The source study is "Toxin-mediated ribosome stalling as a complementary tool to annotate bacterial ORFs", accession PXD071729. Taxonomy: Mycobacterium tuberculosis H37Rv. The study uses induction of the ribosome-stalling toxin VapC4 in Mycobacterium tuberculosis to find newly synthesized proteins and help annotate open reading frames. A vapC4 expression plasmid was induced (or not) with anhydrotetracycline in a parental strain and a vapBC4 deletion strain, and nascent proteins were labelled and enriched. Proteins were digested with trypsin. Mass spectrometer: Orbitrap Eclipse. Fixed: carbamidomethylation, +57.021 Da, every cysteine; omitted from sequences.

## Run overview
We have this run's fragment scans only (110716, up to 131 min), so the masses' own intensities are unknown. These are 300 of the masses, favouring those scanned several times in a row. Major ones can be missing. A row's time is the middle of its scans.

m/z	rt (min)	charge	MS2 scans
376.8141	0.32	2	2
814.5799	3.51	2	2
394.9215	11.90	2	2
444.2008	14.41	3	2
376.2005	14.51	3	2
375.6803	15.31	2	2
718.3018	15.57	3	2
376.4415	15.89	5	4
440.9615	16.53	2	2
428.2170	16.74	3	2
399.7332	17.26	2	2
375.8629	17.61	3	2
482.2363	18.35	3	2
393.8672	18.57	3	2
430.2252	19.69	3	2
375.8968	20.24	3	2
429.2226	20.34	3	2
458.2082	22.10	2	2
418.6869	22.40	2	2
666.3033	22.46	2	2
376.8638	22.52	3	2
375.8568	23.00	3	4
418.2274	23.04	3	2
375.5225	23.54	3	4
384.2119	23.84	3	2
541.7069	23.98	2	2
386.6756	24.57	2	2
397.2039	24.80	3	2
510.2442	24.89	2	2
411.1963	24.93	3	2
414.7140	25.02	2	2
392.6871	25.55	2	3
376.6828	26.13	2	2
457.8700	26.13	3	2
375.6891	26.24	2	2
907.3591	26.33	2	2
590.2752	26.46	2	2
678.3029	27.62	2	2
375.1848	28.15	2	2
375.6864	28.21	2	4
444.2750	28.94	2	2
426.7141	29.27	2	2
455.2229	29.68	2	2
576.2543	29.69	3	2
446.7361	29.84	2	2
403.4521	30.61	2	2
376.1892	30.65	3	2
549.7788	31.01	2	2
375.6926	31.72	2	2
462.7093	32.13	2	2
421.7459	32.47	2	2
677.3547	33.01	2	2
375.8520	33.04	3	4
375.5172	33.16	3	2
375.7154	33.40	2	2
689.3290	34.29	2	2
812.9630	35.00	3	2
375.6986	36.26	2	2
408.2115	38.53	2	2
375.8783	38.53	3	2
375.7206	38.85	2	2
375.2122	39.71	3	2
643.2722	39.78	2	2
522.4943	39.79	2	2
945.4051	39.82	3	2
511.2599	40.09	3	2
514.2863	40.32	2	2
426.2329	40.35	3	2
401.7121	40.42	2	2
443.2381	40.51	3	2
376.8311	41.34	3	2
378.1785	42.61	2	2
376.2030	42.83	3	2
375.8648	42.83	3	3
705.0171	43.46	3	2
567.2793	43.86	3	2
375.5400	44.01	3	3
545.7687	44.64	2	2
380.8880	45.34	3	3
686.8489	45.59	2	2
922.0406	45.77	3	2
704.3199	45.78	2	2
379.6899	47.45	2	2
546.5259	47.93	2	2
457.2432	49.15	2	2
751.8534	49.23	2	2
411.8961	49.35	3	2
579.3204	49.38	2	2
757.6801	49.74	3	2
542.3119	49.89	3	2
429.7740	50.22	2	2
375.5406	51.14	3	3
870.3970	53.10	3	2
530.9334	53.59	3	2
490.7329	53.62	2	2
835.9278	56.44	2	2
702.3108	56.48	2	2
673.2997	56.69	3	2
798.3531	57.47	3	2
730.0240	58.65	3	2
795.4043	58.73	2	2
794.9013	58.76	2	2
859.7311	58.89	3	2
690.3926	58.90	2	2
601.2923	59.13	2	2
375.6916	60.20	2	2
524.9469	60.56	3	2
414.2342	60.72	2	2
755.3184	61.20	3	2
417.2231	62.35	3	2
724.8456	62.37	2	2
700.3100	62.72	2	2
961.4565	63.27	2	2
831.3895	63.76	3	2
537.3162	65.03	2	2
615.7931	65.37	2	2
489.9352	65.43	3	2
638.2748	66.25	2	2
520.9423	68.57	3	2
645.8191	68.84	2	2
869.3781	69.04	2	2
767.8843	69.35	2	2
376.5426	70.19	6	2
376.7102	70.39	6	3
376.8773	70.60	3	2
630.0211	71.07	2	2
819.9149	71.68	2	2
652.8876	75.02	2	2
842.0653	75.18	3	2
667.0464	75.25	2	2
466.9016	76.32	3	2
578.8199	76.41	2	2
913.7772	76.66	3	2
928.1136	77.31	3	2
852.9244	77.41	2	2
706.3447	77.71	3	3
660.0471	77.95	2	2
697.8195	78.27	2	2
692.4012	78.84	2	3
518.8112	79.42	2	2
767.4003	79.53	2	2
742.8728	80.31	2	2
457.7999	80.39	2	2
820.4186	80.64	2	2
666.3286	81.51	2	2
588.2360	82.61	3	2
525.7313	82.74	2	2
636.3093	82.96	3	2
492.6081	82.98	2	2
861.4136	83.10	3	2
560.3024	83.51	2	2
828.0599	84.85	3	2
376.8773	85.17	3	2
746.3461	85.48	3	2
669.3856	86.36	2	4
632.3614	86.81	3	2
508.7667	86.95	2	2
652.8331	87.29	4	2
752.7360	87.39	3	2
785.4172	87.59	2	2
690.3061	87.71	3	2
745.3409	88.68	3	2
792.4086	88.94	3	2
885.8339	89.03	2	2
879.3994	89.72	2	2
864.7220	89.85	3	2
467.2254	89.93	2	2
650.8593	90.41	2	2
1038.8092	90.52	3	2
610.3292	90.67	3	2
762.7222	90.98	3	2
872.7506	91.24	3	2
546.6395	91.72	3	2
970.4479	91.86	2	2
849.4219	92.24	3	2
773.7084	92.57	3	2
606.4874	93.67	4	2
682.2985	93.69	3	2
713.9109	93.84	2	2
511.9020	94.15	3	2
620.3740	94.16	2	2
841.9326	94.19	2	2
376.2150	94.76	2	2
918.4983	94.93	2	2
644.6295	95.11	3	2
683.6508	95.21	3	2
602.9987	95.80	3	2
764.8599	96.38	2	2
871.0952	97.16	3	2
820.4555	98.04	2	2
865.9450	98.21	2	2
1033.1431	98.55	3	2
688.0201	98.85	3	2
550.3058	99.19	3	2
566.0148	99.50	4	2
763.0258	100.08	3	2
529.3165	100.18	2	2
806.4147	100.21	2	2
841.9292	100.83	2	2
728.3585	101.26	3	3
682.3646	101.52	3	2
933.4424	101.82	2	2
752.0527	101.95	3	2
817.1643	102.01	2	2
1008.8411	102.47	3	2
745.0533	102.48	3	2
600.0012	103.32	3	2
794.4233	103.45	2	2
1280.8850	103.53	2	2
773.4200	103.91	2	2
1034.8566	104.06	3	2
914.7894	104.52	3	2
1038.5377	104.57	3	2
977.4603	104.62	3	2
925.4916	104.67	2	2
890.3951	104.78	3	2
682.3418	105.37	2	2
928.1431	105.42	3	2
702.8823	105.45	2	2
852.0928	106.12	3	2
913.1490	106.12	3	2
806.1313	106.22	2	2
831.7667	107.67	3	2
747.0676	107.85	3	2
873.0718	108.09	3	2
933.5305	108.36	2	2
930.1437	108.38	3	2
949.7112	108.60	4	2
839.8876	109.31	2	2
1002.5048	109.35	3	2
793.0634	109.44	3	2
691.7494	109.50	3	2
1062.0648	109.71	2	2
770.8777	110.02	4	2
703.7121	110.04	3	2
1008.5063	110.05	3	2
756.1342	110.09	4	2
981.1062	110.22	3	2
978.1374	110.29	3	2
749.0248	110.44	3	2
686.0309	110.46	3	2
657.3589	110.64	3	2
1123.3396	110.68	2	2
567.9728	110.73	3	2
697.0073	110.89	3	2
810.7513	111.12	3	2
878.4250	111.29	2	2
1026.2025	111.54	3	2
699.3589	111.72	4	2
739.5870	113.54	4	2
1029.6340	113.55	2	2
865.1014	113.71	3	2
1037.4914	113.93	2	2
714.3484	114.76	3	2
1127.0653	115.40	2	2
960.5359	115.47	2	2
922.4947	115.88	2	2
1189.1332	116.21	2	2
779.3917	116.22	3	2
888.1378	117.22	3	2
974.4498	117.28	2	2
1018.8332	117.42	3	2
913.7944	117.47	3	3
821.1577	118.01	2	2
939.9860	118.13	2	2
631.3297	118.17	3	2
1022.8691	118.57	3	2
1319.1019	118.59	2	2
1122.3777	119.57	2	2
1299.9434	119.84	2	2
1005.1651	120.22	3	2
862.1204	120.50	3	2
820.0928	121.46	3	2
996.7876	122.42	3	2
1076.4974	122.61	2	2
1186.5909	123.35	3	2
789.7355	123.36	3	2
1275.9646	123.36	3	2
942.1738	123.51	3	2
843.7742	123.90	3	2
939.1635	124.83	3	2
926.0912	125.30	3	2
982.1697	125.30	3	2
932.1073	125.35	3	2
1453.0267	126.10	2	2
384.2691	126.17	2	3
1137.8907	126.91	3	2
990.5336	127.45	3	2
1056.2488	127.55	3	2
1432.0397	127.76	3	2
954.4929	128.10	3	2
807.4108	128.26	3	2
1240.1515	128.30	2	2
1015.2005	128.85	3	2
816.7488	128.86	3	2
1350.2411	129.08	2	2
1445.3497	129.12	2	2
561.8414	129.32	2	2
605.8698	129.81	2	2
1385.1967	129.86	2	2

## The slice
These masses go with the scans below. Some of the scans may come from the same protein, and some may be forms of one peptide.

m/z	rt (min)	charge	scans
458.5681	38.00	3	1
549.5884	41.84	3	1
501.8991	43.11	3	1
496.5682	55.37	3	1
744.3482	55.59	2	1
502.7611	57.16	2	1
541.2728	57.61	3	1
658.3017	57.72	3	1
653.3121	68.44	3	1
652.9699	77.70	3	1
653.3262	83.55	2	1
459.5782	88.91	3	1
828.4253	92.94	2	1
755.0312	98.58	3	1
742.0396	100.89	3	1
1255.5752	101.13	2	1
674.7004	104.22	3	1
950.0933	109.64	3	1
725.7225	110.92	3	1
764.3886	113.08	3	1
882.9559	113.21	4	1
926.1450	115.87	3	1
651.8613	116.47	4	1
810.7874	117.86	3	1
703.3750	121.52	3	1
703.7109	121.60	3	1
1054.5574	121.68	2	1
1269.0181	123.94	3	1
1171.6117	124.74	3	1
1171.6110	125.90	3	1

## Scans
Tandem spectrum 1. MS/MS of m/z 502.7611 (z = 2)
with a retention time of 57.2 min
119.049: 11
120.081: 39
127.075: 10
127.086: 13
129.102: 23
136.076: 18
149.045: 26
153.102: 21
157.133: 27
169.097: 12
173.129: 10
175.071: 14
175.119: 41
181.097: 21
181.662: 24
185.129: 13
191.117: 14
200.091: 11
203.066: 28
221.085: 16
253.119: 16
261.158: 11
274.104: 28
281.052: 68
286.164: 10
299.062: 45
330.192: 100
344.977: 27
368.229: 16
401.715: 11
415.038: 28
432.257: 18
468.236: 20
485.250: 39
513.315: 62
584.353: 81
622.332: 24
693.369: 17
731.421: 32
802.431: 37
Proposed sequence: SDAFAGAPIR
Chance of being right: 99%
Source protein: Probable acyl-CoA dehydrogenase FadE22 (fadE22, I6X654)
Assignments:
F immonium: 120.081
a2: 175.071
y1: 175.119
b2: 203.066
b3: 274.104
y3-NH3: 368.229
y5: 513.315
y6: 584.353
y7: 731.421

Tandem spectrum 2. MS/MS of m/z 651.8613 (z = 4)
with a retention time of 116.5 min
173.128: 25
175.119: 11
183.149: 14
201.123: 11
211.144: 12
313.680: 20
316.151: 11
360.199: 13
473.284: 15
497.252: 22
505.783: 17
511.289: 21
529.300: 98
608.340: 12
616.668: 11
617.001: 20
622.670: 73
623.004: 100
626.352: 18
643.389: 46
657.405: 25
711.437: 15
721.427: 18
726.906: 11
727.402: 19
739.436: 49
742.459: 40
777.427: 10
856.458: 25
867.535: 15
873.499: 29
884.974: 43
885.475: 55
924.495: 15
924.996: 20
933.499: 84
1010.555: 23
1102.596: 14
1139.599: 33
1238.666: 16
Proposed sequence: DKATLPLPGGTTTLVEHMVGILGQR
Chance of being right: 99%
Source protein: Probable molybdenum cofactor guanylyltransferase (mobA, P9WJQ9)
Assignments:
y1: 175.119
int. LP-CO: 183.149
int. LP: 211.144
b6(2+): 313.680
y3: 360.199
y4: 473.284
y9(2+): 505.783
b5-H2O: 511.289
b5: 529.300
b6-H2O: 608.340
y18(3+): 622.670
y18(3+) iso1: 623.004
b6: 626.352
y6: 643.389
a7: 711.437
b7-H2O: 721.427
y13(2+): 726.906
y13(2+) iso1: 727.402
b7: 739.436
y7: 742.459
y14(2+): 777.427
y16(2+): 856.458
y8: 873.499
y17(2+): 884.974
y17(2+) iso1: 885.475
y18-H2O(2+): 924.495
y18-H2O(2+) iso1: 924.996
y18(2+): 933.499
y9: 1010.555
y10: 1139.599
y11: 1238.666

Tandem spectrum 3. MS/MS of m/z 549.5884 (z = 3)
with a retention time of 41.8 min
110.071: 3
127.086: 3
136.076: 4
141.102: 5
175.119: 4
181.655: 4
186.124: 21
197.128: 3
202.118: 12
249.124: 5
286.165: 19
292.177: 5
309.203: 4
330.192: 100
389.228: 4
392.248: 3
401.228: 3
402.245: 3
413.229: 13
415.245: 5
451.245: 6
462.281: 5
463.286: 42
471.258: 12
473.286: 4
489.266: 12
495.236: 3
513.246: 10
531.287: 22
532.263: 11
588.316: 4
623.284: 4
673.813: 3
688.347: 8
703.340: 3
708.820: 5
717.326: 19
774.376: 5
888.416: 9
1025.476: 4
Proposed sequence: NVSTGYHNADDALNR
Chance of being right: 99%
Source protein: Probable long-chain-fatty-acid--AMP ligase FadD30 (fadD30, P9WQ57)
Assignments:
H immonium: 110.071
Y immonium: 136.076
y1: 175.119
a2: 186.124
y3: 402.245
y4: 473.286
y9(2+): 513.246
y5: 588.316
y11(2+): 623.284
y12(2+): 673.813
y6: 703.340
y13-NH3(2+): 708.820
y13(2+): 717.326
y7: 774.376
y8: 888.416
y9: 1025.476

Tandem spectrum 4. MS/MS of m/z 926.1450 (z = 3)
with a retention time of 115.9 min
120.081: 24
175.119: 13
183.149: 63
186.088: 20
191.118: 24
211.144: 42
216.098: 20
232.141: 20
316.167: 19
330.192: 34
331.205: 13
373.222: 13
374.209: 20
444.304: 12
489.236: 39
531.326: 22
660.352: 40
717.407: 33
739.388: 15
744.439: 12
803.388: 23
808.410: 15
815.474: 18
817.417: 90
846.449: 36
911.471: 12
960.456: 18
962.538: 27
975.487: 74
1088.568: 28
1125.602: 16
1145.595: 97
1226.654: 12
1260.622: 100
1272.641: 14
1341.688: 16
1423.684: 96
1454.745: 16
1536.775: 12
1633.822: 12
Proposed sequence: NHYLAAVYRTDLADRVDTLVGAGER via the M+1 peak
Chance of being right: 50%
Source protein: Probable molybdenum cofactor guanylyltransferase (mobA, P9WJQ9), if the peptide is right
Assignments:
y1: 175.119
y5: 489.236
b9: 1088.568
y13-NH3: 1341.688
y14-NH3: 1454.745

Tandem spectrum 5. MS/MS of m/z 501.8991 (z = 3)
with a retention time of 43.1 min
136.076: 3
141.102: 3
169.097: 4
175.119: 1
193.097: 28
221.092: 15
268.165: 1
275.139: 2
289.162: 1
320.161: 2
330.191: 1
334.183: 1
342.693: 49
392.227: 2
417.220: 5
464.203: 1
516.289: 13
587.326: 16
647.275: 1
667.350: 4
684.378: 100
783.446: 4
Proposed sequence: LPSTEMM[+15.9949]VEHGEK
Chance of being right: 35%
Runners-up: LPSTEM[+15.9949]MVEHGEK, probability 25%
Localization is not certain.
Source protein: Hydroxymycolate synthase MmaA4 (mmaA4, Q79FX8), if the peptide is right
Assignments, assuming the first:
y12(3+): 464.203
y11(2+): 647.275
Probably mixed in: GYVPAVQNR, charge 2, m/z 502.27; its peaks: y1 175.119, b2 221.092, y2 289.162, b3 320.161, y3 417.220, y4 516.289, y5 587.326, y6 684.378, y7 783.446

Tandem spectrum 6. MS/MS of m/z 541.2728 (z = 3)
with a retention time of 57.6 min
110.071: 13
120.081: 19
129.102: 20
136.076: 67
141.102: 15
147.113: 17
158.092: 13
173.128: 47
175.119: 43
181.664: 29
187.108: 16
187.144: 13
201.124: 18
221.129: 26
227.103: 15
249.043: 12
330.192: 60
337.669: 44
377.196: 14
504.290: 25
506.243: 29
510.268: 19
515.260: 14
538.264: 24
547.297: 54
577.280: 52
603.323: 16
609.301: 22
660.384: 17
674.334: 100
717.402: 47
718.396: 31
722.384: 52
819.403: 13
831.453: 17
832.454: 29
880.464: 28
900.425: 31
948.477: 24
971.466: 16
Proposed sequence: LTGEHLAPEPAEMAR
Chance of being right: 99%
Source protein: 1,4-alpha-glucan branching enzyme GlgB (glgB, P9WN45)
Assignments:
H immonium: 110.071
y1-NH3: 158.092
y1: 175.119
a2: 187.144
int. PE: 227.103
y6(2+): 337.669
y3: 377.196
y4: 506.243
a5: 510.268
b5: 538.264
y5: 577.280
y6: 674.334
b7: 722.384
y8: 900.425
b9: 948.477
y9: 971.466

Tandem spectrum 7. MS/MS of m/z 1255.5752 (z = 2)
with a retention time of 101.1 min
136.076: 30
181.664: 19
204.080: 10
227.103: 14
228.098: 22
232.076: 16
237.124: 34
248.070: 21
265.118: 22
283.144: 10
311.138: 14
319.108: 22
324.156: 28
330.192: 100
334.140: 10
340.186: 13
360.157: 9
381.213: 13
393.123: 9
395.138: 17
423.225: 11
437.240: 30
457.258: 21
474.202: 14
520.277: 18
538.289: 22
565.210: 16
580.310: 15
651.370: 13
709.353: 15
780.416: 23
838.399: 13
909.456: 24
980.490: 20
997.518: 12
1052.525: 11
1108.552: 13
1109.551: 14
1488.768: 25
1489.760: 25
Proposed sequence: TYSCAYFEPPELTLEEAQYAK
Chance of being right: 90%
Source protein: Hydroxymycolate synthase MmaA4 (mmaA4, Q79FX8)
Assignments:
Y immonium: 136.076
a2: 237.124
b2: 265.118
int. SCA: 319.108
a3: 324.156
b3-H2O: 334.140
int. PEL: 340.186
y3: 381.213
int. CAY: 395.138
int. PPEL: 437.240
int. PPELT: 538.289
b5-H2O: 565.210
y5: 580.310
int. PPELTL: 651.370
y6: 709.353
y7: 838.399
y9: 1052.525
y13: 1488.768
y13 iso1: 1489.760

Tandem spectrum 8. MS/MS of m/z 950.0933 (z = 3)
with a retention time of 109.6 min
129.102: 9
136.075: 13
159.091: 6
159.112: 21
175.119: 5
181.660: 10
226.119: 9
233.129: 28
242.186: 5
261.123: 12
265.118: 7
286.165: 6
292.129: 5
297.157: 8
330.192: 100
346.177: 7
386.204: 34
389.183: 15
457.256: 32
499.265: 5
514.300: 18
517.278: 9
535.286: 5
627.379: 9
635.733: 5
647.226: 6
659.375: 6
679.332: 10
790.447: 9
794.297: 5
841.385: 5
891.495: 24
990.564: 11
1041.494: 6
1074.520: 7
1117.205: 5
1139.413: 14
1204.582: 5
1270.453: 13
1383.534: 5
Proposed sequence: GCEHYFTDEMLDCSLVTYLKPGAAA
Chance of being right: 90%
Source protein: Hydroxymycolate synthase MmaA4 (mmaA4, Q79FX8)
Assignments:
Y immonium: 136.075
int. PGA: 226.119
int. PGAA: 297.157
y5: 386.204
y6: 514.300
y7: 627.379
b10(2+): 635.733
b5: 647.226
y8: 790.447
b6: 794.297
y9: 891.495
y10: 990.564
b9: 1139.413
b10: 1270.453
b11: 1383.534

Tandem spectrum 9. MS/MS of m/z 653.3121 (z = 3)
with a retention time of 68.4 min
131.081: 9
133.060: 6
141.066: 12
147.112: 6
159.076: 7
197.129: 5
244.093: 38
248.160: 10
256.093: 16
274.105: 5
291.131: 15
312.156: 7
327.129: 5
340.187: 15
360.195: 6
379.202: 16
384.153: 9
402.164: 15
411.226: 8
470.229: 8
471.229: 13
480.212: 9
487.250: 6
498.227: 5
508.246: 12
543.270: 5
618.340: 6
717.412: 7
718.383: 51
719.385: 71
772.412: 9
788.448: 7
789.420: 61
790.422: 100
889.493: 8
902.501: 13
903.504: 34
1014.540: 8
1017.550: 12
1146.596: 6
Proposed sequence: TGDQIDRMTWSQLYSR via the M+1 peak
Chance of being right: 50%
Source protein: Probable long-chain-fatty-acid--AMP ligase FadD30 (fadD30, P9WQ57), if the peptide is right
Assignments:
a2: 131.081
b2-H2O: 141.066
b2: 159.076
b3-H2O: 256.093
b3: 274.105
b4-H2O: 384.153
b4: 402.164
y7(2+): 470.229
b5-NH3: 498.227

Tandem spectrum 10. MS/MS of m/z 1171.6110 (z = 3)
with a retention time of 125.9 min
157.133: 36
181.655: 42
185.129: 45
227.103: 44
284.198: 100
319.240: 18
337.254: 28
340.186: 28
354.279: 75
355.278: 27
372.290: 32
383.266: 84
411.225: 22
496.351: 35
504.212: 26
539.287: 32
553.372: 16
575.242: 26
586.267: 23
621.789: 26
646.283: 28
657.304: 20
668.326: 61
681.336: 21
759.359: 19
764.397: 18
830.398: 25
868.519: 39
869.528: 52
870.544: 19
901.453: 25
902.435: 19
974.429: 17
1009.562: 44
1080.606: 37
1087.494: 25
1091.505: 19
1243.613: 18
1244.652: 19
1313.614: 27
Proposed sequence: AIVVIGADGNVAYTELVPEIAQEPNYEAALAALGA
Chance of being right: 60%
Source protein: Thiol peroxidase (tpx, P9WG35), if the peptide is right
Assignments:
a2: 157.133
b2: 185.129
b3: 284.198
int. PEI: 340.186
b4: 383.266
int. PEIA: 411.225
b5: 496.351
int. EPNY: 504.212
int. PEIAQ: 539.287
b6: 553.372
int. PNYEAA: 646.283
int. PEIAQE: 668.326
b11: 1009.562
b12: 1080.606

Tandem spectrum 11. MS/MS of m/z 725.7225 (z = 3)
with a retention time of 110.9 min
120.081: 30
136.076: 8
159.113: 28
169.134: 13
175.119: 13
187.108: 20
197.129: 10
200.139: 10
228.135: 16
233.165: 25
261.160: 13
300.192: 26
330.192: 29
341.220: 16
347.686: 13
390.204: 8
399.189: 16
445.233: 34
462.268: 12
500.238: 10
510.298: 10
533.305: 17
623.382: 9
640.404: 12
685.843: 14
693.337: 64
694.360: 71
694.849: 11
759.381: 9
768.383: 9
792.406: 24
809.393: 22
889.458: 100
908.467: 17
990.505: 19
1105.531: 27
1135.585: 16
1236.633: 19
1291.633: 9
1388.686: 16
Proposed sequence: SVLLNIFPSVDTPVCATSVR
Chance of being right: 99%
Source protein: Thiol peroxidase (tpx, P9WG35)
Assignments:
F immonium: 120.081
a2: 159.113
int. PV-CO: 169.134
y1: 175.119
b2: 187.108
int. PV: 197.129
int. LN-CO: 200.139
int. LN: 228.135
int. IF-CO: 233.165
int. IF: 261.160
b3: 300.192
int. LLN: 341.220
int. PSVD: 399.189
y8(2+): 445.233
y4: 462.268
int. PSVDT: 500.238
b5-NH3: 510.298
y5: 533.305
b6-NH3: 623.382
b6: 640.404
y13-H2O(2+): 685.843
y6: 693.337
y13(2+): 694.849
y14-H2O(2+): 759.381
y14(2+): 768.383
y7: 792.406
y8: 889.458
y9: 990.505
y10: 1105.531
y12: 1291.633
y13: 1388.686

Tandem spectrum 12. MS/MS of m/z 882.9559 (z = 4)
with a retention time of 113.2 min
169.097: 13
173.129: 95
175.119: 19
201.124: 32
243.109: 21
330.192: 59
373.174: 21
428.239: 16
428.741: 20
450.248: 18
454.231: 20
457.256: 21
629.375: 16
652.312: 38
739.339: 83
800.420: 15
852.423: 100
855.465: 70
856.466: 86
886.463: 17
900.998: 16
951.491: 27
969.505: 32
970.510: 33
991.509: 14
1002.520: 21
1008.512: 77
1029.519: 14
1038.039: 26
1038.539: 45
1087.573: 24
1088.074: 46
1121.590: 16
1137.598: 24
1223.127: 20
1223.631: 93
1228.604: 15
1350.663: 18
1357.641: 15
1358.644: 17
Proposed sequence: GNAINTVGELPAVGSPAPAFTLTGGDLGVISSDQFR
Chance of being right: 90%
Source protein: Thiol peroxidase (tpx, P9WG35)
Assignments:
int. PA: 169.097
int. TV-CO: 173.129
y1: 175.119
int. TV: 201.124
b3: 243.109
y3: 450.248
y5: 652.312
y6: 739.339
y7: 852.423
y8: 951.491
b10: 969.505
b10 iso1: 970.510
y9: 1008.512
y10: 1121.590
b12: 1137.598
y25-H2O(2+): 1223.127
y25-NH3(2+): 1223.631
y13: 1350.663

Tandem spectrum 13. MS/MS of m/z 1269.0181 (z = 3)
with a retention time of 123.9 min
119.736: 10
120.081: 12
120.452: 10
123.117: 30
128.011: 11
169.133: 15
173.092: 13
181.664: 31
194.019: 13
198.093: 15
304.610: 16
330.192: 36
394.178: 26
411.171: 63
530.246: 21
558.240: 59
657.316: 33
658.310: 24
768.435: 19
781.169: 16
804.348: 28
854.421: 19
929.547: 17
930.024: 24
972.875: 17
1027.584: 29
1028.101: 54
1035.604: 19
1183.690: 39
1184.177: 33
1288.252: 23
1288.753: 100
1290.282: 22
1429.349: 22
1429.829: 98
Proposed sequence: unknown

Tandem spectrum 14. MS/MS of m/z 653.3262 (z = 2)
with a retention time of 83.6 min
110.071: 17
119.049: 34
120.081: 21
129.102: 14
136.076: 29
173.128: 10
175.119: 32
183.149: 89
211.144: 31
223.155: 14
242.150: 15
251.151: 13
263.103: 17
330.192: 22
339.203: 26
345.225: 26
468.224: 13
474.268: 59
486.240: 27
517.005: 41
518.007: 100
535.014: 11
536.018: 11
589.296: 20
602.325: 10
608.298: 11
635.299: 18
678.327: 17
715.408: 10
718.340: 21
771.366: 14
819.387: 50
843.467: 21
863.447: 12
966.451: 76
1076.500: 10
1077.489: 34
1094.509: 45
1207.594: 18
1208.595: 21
Proposed sequence: FDAEGALDAIQR
Chance of being right: 90%
Source protein: Probable fatty-acid-CoA ligase FadD4 (Fatty-acid-CoA synthetase) (Fatty-acid-CoA synthase) (fadD4, P96396)
Assignments:
F immonium: 120.081
y1: 175.119
b2: 263.103
y5: 602.325
y6: 715.408
y8: 843.467

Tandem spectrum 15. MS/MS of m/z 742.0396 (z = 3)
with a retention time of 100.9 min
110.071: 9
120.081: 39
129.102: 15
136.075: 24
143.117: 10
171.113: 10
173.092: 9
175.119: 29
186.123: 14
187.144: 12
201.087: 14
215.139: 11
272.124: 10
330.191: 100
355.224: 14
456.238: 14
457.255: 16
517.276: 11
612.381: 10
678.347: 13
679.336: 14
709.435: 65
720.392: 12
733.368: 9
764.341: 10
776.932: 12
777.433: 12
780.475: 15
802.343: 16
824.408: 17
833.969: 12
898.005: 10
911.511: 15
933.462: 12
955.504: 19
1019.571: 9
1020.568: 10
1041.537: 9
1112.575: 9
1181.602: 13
Proposed sequence: TLLAAEAVGGAADCVDSAVAYAK via the M+1 peak
Chance of being right: 50%
Source protein: Probable acyl-CoA dehydrogenase FadE22 (fadE22, I6X654), if the peptide is right
Assignments:
y1-H2O: 129.102
Y immonium: 136.075
a2: 187.144
b2: 215.139
y8: 824.408

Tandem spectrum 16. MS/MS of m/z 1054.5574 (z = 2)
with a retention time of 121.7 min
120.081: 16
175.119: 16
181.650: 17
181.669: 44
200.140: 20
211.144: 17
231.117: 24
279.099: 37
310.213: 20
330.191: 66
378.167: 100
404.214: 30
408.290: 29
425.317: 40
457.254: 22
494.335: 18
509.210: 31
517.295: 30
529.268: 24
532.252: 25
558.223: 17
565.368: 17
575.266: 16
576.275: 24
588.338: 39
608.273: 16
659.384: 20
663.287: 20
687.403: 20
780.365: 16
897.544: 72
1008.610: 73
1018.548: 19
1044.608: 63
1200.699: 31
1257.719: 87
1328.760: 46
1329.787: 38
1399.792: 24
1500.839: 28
Proposed sequence: YDVMVTAAGGVFPLVALAEGK
Chance of being right: 99%
Source protein: Multicopper oxidase MmcO (mmcO, I6WZK7)
Assignments:
F immonium: 120.081
int. PL: 211.144
int. VM: 231.117
b2: 279.099
int. PLV: 310.213
b3: 378.167
y4: 404.214
int. PLVAL: 494.335
b4: 509.210
y5: 517.295
int. PLVALA: 565.368
y6: 588.338
b5: 608.273
y7: 687.403
b7: 780.365
y9: 897.544
y10: 1044.608
y12: 1200.699
y13: 1257.719
y14: 1328.760
y15: 1399.792
y16: 1500.839

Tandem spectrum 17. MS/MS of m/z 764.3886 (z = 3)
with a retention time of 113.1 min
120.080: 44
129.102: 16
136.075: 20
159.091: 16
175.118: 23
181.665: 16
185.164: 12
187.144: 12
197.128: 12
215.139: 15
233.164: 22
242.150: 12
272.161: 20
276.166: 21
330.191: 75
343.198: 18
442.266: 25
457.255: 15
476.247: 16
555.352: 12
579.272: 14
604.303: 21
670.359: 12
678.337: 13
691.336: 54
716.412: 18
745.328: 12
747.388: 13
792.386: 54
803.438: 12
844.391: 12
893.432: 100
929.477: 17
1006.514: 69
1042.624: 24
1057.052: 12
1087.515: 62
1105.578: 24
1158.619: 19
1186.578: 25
Proposed sequence: TGLAVLDCAADVVLTTSQAETR
Chance of being right: 98%
Source protein: Probable long-chain-fatty-acid--AMP ligase FadD30 (fadD30, P9WQ57)
Assignments:
y1: 175.118
int. LT-CO: 187.144
int. LT-H2O: 197.128
int. LT: 215.139
int. GLA: 242.150
b3: 272.161
y2: 276.166
b4: 343.198
b5: 442.266
y4: 476.247
b6: 555.352
y5: 604.303
y6: 691.336
y7: 792.386
y8: 893.432
y9: 1006.514
b11: 1087.515
y10: 1105.578
b12: 1186.578

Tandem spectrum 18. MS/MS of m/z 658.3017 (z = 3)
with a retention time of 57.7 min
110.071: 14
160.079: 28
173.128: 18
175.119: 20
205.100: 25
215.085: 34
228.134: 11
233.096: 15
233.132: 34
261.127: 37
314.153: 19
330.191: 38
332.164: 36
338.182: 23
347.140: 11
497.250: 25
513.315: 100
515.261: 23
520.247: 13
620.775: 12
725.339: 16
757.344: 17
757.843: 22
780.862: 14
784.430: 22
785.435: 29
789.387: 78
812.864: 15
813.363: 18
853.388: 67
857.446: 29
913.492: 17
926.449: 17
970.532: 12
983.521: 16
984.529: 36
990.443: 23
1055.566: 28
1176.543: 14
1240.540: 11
Proposed sequence: MTVQSSVSYHPYEM[+15.9949]AAR
Chance of being right: 90%
Source protein: Hydroxymycolate synthase MmaA4 (mmaA4, Q79FX8)
Assignments:
H immonium: 110.071
y1: 175.119
a2: 205.100
b2-H2O: 215.085
b2: 233.096
b3-H2O: 314.153
b3: 332.164
y10(2+): 620.775
y13-CH4SO(2+): 725.339
y13(2+): 757.344
y13(2+) iso1: 757.843
y7-CH4SO: 789.387
y14-NH3(2+): 812.864
y14-NH3(2+) iso1: 813.363
y7: 853.388
y8-CH4SO: 926.449
y8: 990.443
y10-CH4SO: 1176.543
y10: 1240.540

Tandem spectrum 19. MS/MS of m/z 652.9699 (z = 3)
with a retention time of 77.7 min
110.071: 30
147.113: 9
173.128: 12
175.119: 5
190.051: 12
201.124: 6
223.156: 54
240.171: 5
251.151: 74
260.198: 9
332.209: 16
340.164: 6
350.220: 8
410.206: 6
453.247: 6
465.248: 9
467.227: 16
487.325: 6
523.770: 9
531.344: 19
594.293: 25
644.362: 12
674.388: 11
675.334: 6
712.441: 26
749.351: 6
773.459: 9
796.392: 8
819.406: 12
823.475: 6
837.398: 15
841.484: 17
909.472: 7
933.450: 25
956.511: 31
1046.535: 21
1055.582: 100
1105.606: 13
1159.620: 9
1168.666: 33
Compared with scan 18, the neutral mass is about 16.00 Da lighter. Recurring here: that scan's y1. Moved by the same mass, divided by the ion's charge: scan 18's y7 to 837.398, y13(2+) to 749.351.
Proposed sequence: MTVQSSVSYHPYEMAAR
Chance of being right: 60%
Source protein: Hydroxymycolate synthase MmaA4 (mmaA4, Q79FX8), if the peptide is right
Assignments:
H immonium: 110.071
y1: 175.119
y13(2+): 749.351
y7: 837.398
Probably mixed in: HLVDEPQNLIK, charge 2, m/z 653.36; its peaks: y1 147.113, b2 251.151, y2 260.198, b3 350.220, b4 465.248, y4 487.325, y7 841.484, y8 956.511

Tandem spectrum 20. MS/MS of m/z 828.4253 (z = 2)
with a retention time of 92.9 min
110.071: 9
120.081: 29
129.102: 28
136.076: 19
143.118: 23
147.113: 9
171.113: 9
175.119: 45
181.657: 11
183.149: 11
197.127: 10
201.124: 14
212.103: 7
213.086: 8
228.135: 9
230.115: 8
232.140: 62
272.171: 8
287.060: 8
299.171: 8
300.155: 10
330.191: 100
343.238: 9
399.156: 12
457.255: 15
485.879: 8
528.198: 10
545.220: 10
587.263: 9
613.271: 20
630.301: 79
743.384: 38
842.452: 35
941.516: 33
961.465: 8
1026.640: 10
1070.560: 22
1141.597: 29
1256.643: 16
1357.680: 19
Proposed sequence: AVQTDAEVVLPWDGR
Chance of being right: 99%
Source protein: Probable molybdenum cofactor guanylyltransferase (mobA, P9WJQ9)
Assignments:
a2: 143.118
b2: 171.113
y1: 175.119
int. QT-H2O: 212.103
int. VQ: 228.135
int. QT: 230.115
y2: 232.140
b3: 299.171
int. AEV: 300.155
y5-NH3: 613.271
y5: 630.301
y6: 743.384
y7: 842.452
y8: 941.516
y9: 1070.560
y10: 1141.597
y11: 1256.643
y12: 1357.680

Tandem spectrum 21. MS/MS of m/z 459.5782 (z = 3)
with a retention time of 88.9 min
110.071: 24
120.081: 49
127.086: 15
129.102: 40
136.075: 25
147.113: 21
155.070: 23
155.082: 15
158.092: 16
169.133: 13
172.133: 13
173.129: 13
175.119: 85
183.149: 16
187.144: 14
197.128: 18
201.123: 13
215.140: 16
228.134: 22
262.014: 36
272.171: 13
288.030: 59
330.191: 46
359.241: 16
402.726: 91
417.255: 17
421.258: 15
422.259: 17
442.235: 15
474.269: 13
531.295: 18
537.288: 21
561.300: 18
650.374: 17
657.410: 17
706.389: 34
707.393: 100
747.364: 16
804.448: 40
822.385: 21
Proposed sequence: KMSALVDASDALR
Chance of being right: 99%
Source protein: Probable molybdenum cofactor guanylyltransferase (mobA, P9WJQ9)
Assignments:
y1-NH3: 158.092
y1: 175.119
y3: 359.241
y4: 474.269
b5: 531.295
y5: 561.300
y7: 747.364

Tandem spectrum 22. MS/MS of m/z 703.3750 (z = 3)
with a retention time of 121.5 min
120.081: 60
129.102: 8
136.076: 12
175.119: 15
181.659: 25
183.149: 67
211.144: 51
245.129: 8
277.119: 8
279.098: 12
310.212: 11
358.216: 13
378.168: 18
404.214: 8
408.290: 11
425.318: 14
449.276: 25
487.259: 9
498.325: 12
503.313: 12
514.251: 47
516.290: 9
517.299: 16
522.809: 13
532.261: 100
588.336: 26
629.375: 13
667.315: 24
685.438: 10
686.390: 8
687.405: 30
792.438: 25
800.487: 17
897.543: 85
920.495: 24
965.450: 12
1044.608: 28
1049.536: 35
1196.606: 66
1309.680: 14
Same neutral mass as scan 16, at another charge and at about the same time. Recurring here: that scan's b2, b3, y4, y5, y6, y7, y9 and y10.
Proposed sequence: YDVMVTAAGGVFPLVALAEGK
Chance of being right: 99%
Source protein: Multicopper oxidase MmcO (mmcO, I6WZK7)
Assignments:
F immonium: 120.081
y1-H2O: 129.102
Y immonium: 136.076
b2: 279.098
int. PLV: 310.212
int. FPL: 358.216
b3: 378.168
y4: 404.214
y9(2+): 449.276
y5: 517.299
y10(2+): 522.809
y6: 588.336
y7: 687.405
y8: 800.487
y9: 897.543
b10: 965.450
y10: 1044.608

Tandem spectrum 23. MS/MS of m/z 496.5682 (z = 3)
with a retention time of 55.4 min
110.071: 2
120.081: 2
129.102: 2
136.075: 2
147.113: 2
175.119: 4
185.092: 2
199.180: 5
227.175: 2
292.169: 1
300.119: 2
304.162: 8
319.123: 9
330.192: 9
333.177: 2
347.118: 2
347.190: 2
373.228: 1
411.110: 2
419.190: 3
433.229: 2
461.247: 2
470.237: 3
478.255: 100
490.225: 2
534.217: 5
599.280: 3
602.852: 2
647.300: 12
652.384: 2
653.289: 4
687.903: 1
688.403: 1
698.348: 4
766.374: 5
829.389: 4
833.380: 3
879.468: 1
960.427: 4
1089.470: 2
Proposed sequence: LPSTEMMVEHGEK
Chance of being right: 90%
Source protein: Hydroxymycolate synthase MmaA4 (mmaA4, Q79FX8)
Assignments:
H immonium: 110.071
y1-H2O: 129.102
y1: 147.113
y3: 333.177
y4: 470.237
y5: 599.280
y6: 698.348
y7: 829.389
y8: 960.427
y9: 1089.470
Probably mixed in: CWLDDER, charge 2, m/z 497.21; its peaks: y1 175.119, y2 304.162, b2 347.118, y3 419.190, y4 534.217, y5 647.300, y6 833.380

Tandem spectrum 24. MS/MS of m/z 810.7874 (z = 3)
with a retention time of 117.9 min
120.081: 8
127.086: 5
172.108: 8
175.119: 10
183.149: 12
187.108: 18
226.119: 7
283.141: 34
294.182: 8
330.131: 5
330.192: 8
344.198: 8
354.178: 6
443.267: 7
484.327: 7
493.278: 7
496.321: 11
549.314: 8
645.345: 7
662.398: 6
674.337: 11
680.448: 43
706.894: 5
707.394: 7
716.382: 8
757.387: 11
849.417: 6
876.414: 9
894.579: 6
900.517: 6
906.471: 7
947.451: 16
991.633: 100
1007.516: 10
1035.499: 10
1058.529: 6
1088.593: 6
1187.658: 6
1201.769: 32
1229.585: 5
Proposed sequence: CAPVFVMAAPGQPLPTLPVPVLR
Chance of being right: 90%
Source protein: Probable molybdenum cofactor guanylyltransferase (mobA, P9WJQ9)
Assignments:
F immonium: 120.081
y1: 175.119
int. QP: 226.119
int. PGQ: 283.141
int. PVP: 294.182
int. PVF: 344.198
int. APGQ: 354.178
int. PVFV: 443.267
y4: 484.327
int. PGQPL: 493.278
y9(2+): 496.321
int. PVFVMA: 645.345
b6: 674.337
y6: 680.448
b8: 876.414
y8: 894.579
b9: 947.451
y9: 991.633
y11: 1201.769
b12: 1229.585

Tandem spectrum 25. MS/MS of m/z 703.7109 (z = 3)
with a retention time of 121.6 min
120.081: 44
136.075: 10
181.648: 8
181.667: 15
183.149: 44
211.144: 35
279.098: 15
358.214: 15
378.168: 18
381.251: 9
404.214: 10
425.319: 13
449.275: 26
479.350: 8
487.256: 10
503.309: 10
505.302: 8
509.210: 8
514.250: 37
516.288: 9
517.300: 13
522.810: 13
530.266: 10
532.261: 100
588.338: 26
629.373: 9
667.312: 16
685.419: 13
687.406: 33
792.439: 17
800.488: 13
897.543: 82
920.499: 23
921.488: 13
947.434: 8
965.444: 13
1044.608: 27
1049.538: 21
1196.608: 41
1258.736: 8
Proposed sequence: YDVMVTAAGGVFPLVALAEGK via the M+1 peak
Chance of being right: 99%
Source protein: Multicopper oxidase MmcO (mmcO, I6WZK7)
Assignments:
F immonium: 120.081
Y immonium: 136.075
int. PL-CO: 183.149
int. PL: 211.144
b2: 279.098
int. FPL: 358.214
b3: 378.168
int. PLVA: 381.251
y4: 404.214
y9(2+): 449.275
b4: 509.210
y5: 517.300
y10(2+): 522.810
y6: 588.338
y7: 687.406
y8: 800.488
y9: 897.543
b10-H2O: 947.434
b10: 965.444
y10: 1044.608

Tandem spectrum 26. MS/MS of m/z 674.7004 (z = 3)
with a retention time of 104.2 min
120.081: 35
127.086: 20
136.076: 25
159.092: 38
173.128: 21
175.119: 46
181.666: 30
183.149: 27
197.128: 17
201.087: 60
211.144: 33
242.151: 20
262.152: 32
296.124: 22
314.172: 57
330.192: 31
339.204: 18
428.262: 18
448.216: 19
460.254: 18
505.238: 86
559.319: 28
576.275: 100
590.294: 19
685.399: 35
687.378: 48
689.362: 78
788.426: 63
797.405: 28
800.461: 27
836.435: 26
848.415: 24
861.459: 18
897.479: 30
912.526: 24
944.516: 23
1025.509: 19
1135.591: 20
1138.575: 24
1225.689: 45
Proposed sequence: AELAPDTVPLAGVVLAGGESR
Chance of being right: 99%
Source protein: Probable molybdenum cofactor guanylyltransferase (mobA, P9WJQ9)
Assignments:
y1: 175.119
int. PL-CO: 183.149
int. VP: 197.128
b2: 201.087
int. PL: 211.144
int. LAG: 242.151
y2: 262.152
b3: 314.172
int. PLAG: 339.204
y4: 448.216
y5: 505.238
y6: 576.275
y7: 689.362
y8: 788.426
b8: 797.405
y10: 944.516
b12: 1135.591
y13: 1225.689
Probably mixed in: ETAGERPIPSWLQVVGER, charge 3, m/z 675.35; its peaks: y4 460.254, y5 559.319, y6 687.378, y7 800.461

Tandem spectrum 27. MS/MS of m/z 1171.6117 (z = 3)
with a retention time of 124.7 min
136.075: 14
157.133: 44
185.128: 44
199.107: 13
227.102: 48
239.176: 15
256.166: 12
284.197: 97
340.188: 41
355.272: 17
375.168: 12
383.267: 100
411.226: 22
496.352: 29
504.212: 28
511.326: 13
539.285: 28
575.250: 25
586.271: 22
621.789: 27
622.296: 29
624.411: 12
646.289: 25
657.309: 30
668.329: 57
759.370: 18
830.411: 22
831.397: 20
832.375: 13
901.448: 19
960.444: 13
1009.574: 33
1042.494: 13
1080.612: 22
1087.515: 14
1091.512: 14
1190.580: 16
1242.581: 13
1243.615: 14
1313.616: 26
Proposed sequence: AIVVIGADGNVAYTELVPEIAQEPNYEAALAALGA
Chance of being right: 60%
Source protein: Thiol peroxidase (tpx, P9WG35), if the peptide is right
Assignments:
Y immonium: 136.075
a2: 157.133
b2: 185.128
int. AAL: 256.166
b3: 284.197
int. PEI: 340.188
a4: 355.272
int. PNY: 375.168
b4: 383.267
int. PEIA: 411.226
b5: 496.352
int. EPNY: 504.212
int. PEIAQ: 539.285
int. PNYEA: 575.250
b7: 624.411
int. PNYEAA: 646.289
int. PEIAQE: 668.329
b11: 1009.574
b12: 1080.612

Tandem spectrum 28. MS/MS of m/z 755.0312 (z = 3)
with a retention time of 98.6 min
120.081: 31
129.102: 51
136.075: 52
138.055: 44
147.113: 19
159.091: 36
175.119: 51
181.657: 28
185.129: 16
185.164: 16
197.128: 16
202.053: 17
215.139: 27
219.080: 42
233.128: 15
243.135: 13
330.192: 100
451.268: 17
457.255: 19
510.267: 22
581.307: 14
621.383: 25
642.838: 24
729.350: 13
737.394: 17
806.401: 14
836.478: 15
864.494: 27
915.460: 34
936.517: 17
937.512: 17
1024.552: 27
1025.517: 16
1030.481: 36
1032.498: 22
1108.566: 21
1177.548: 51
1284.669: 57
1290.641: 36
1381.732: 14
Proposed sequence: YDWTINGEPYSTTNPLHVR
Chance of being right: 90%
Source protein: Multicopper oxidase MmcO (mmcO, I6WZK7)
Assignments:
Y immonium: 136.075
W immonium: 159.091
y1: 175.119
y5: 621.383
y11(2+): 642.838
y7: 836.478
y9: 1024.552
y11: 1284.669
Probably mixed in: AM[+15.9949]IFDSVYDIYR, charge 2, m/z 754.86; its peaks: b2 219.080, y3 451.268, y7 915.460, y8 1030.481, y9 1177.548, y10 1290.641

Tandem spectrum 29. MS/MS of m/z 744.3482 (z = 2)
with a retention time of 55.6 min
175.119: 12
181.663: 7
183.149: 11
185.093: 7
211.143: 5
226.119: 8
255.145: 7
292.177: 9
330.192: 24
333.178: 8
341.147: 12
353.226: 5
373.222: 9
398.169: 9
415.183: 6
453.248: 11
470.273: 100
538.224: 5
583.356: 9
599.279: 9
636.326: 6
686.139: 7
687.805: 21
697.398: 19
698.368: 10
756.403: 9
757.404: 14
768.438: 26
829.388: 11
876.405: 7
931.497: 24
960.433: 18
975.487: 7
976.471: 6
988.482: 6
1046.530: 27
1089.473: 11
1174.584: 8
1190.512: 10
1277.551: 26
Same neutral mass as scan 23, in a different charge state and at about the same time. Recurring here: scan 23's y3, y5, y7, y8 and y9.
Proposed sequence: LPSTEMMVEHGEK
Chance of being right: 99%
Source protein: Hydroxymycolate synthase MmaA4 (mmaA4, Q79FX8)
Assignments:
a2: 183.149
b2: 211.143
y3: 333.178
int. PSTE: 415.183
y5: 599.279
y12(2+): 687.805
y7: 829.388
y8: 960.433
y9: 1089.473
y10: 1190.512
y11: 1277.551
Probably mixed in: ASGPQDYANIPPTR, charge 2, m/z 743.87; its peaks: y1 175.119, y3 373.222, y4 470.273, y5 583.356, y6 697.398, y7 768.438, y8 931.497, y9 1046.530, y10 1174.584

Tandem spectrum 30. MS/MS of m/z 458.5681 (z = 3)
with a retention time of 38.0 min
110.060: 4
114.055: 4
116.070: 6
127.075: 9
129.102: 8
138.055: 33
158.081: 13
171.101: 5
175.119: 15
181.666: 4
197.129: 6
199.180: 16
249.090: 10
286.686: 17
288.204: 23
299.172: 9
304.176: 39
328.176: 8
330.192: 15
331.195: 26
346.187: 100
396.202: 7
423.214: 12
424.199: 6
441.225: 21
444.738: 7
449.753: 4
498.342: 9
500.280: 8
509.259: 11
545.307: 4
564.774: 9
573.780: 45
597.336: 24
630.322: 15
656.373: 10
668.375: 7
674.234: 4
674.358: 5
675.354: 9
Proposed sequence: YHSDDKEPLLR via the M+1 peak
Chance of being right: 50%
Source protein: Probable long-chain-fatty-acid--AMP ligase FadD30 (fadD30, P9WQ57), if the peptide is right
Assignments:
y1: 175.119
y2: 288.204
y4: 498.342

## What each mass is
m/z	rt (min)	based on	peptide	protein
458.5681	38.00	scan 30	YHSDDKEPLLR via the M+1 peak (uncertain)	fadD30, if the peptide is right
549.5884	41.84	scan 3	NVSTGYHNADDALNR	fadD30
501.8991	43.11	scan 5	LPSTEMM[+15.9949]VEHGEK (only a guess)	mmaA4, if the peptide is right
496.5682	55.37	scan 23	LPSTEMMVEHGEK	mmaA4
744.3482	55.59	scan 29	LPSTEMMVEHGEK	mmaA4
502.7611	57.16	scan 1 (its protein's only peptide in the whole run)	SDAFAGAPIR	fadE22 (rests on one peptide)
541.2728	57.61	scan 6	LTGEHLAPEPAEMAR	glgB
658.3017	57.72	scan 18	MTVQSSVSYHPYEM[+15.9949]AAR	mmaA4
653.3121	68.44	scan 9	TGDQIDRMTWSQLYSR via the M+1 peak (uncertain)	fadD30, if the peptide is right
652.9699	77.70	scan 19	MTVQSSVSYHPYEMAAR (uncertain)	mmaA4, if the peptide is right
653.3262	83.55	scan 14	FDAEGALDAIQR	fadD4
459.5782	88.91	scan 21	KMSALVDASDALR	mobA
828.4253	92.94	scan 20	AVQTDAEVVLPWDGR	mobA
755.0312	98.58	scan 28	YDWTINGEPYSTTNPLHVR	mmcO
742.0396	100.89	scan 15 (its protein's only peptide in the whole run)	TLLAAEAVGGAADCVDSAVAYAK via the M+1 peak (uncertain)	fadE22, if the peptide is right (rests on one peptide)
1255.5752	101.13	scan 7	TYSCAYFEPPELTLEEAQYAK	mmaA4
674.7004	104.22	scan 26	AELAPDTVPLAGVVLAGGESR	mobA
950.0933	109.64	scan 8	GCEHYFTDEMLDCSLVTYLKPGAAA	mmaA4
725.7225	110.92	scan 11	SVLLNIFPSVDTPVCATSVR	tpx
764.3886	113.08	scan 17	TGLAVLDCAADVVLTTSQAETR	fadD30
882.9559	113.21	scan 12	GNAINTVGELPAVGSPAPAFTLTGGDLGVISSDQFR	tpx
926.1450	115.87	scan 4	NHYLAAVYRTDLADRVDTLVGAGER via the M+1 peak (uncertain)	mobA, if the peptide is right
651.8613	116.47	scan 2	DKATLPLPGGTTTLVEHMVGILGQR	mobA
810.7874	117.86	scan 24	CAPVFVMAAPGQPLPTLPVPVLR	mobA
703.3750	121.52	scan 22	YDVMVTAAGGVFPLVALAEGK	mmcO
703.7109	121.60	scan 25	YDVMVTAAGGVFPLVALAEGK via the M+1 peak	mmcO
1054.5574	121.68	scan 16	YDVMVTAAGGVFPLVALAEGK	mmcO
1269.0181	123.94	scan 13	not assigned	-
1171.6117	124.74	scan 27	AIVVIGADGNVAYTELVPEIAQEPNYEAALAALGA (uncertain)	tpx, if the peptide is right
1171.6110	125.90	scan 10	AIVVIGADGNVAYTELVPEIAQEPNYEAALAALGA (uncertain)	tpx, if the peptide is right

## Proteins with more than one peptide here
- Scans 2, 20, 21, 24 and 26: 5 peptides of Probable molybdenum cofactor guanylyltransferase (mobA, P9WJQ9). These scans cover residues 2-22, 27-74, 123-137 and 163-175 of its 201 residues. Scan 4 may belong here too.
- Scans 3 and 17: 2 peptides of Probable long-chain-fatty-acid--AMP ligase FadD30 (fadD30, P9WQ57). These scans cover residues 104-125 and 412-426 of its 585 residues. Scans 9 and 30 may belong here too.
- Scans 7, 8, 18, 23 and 29: 4 peptides of Hydroxymycolate synthase MmaA4 (mmaA4, Q79FX8). These scans cover residues 41-61, 173-189, 214-226 and 277-301 of its 301 residues. Scans 5 and 19 may belong here too.
- Scans 11 and 12: 2 peptides of Thiol peroxidase (tpx, P9WG35). These scans cover residues 8-43 and 46-65 of its 165 residues. Scans 10 and 27 may belong here too.
- Scans 16, 22, 25 and 28: 2 peptides of Multicopper oxidase MmcO (mmcO, I6WZK7). These scans cover residues 319-339 and 402-420 of its 504 residues.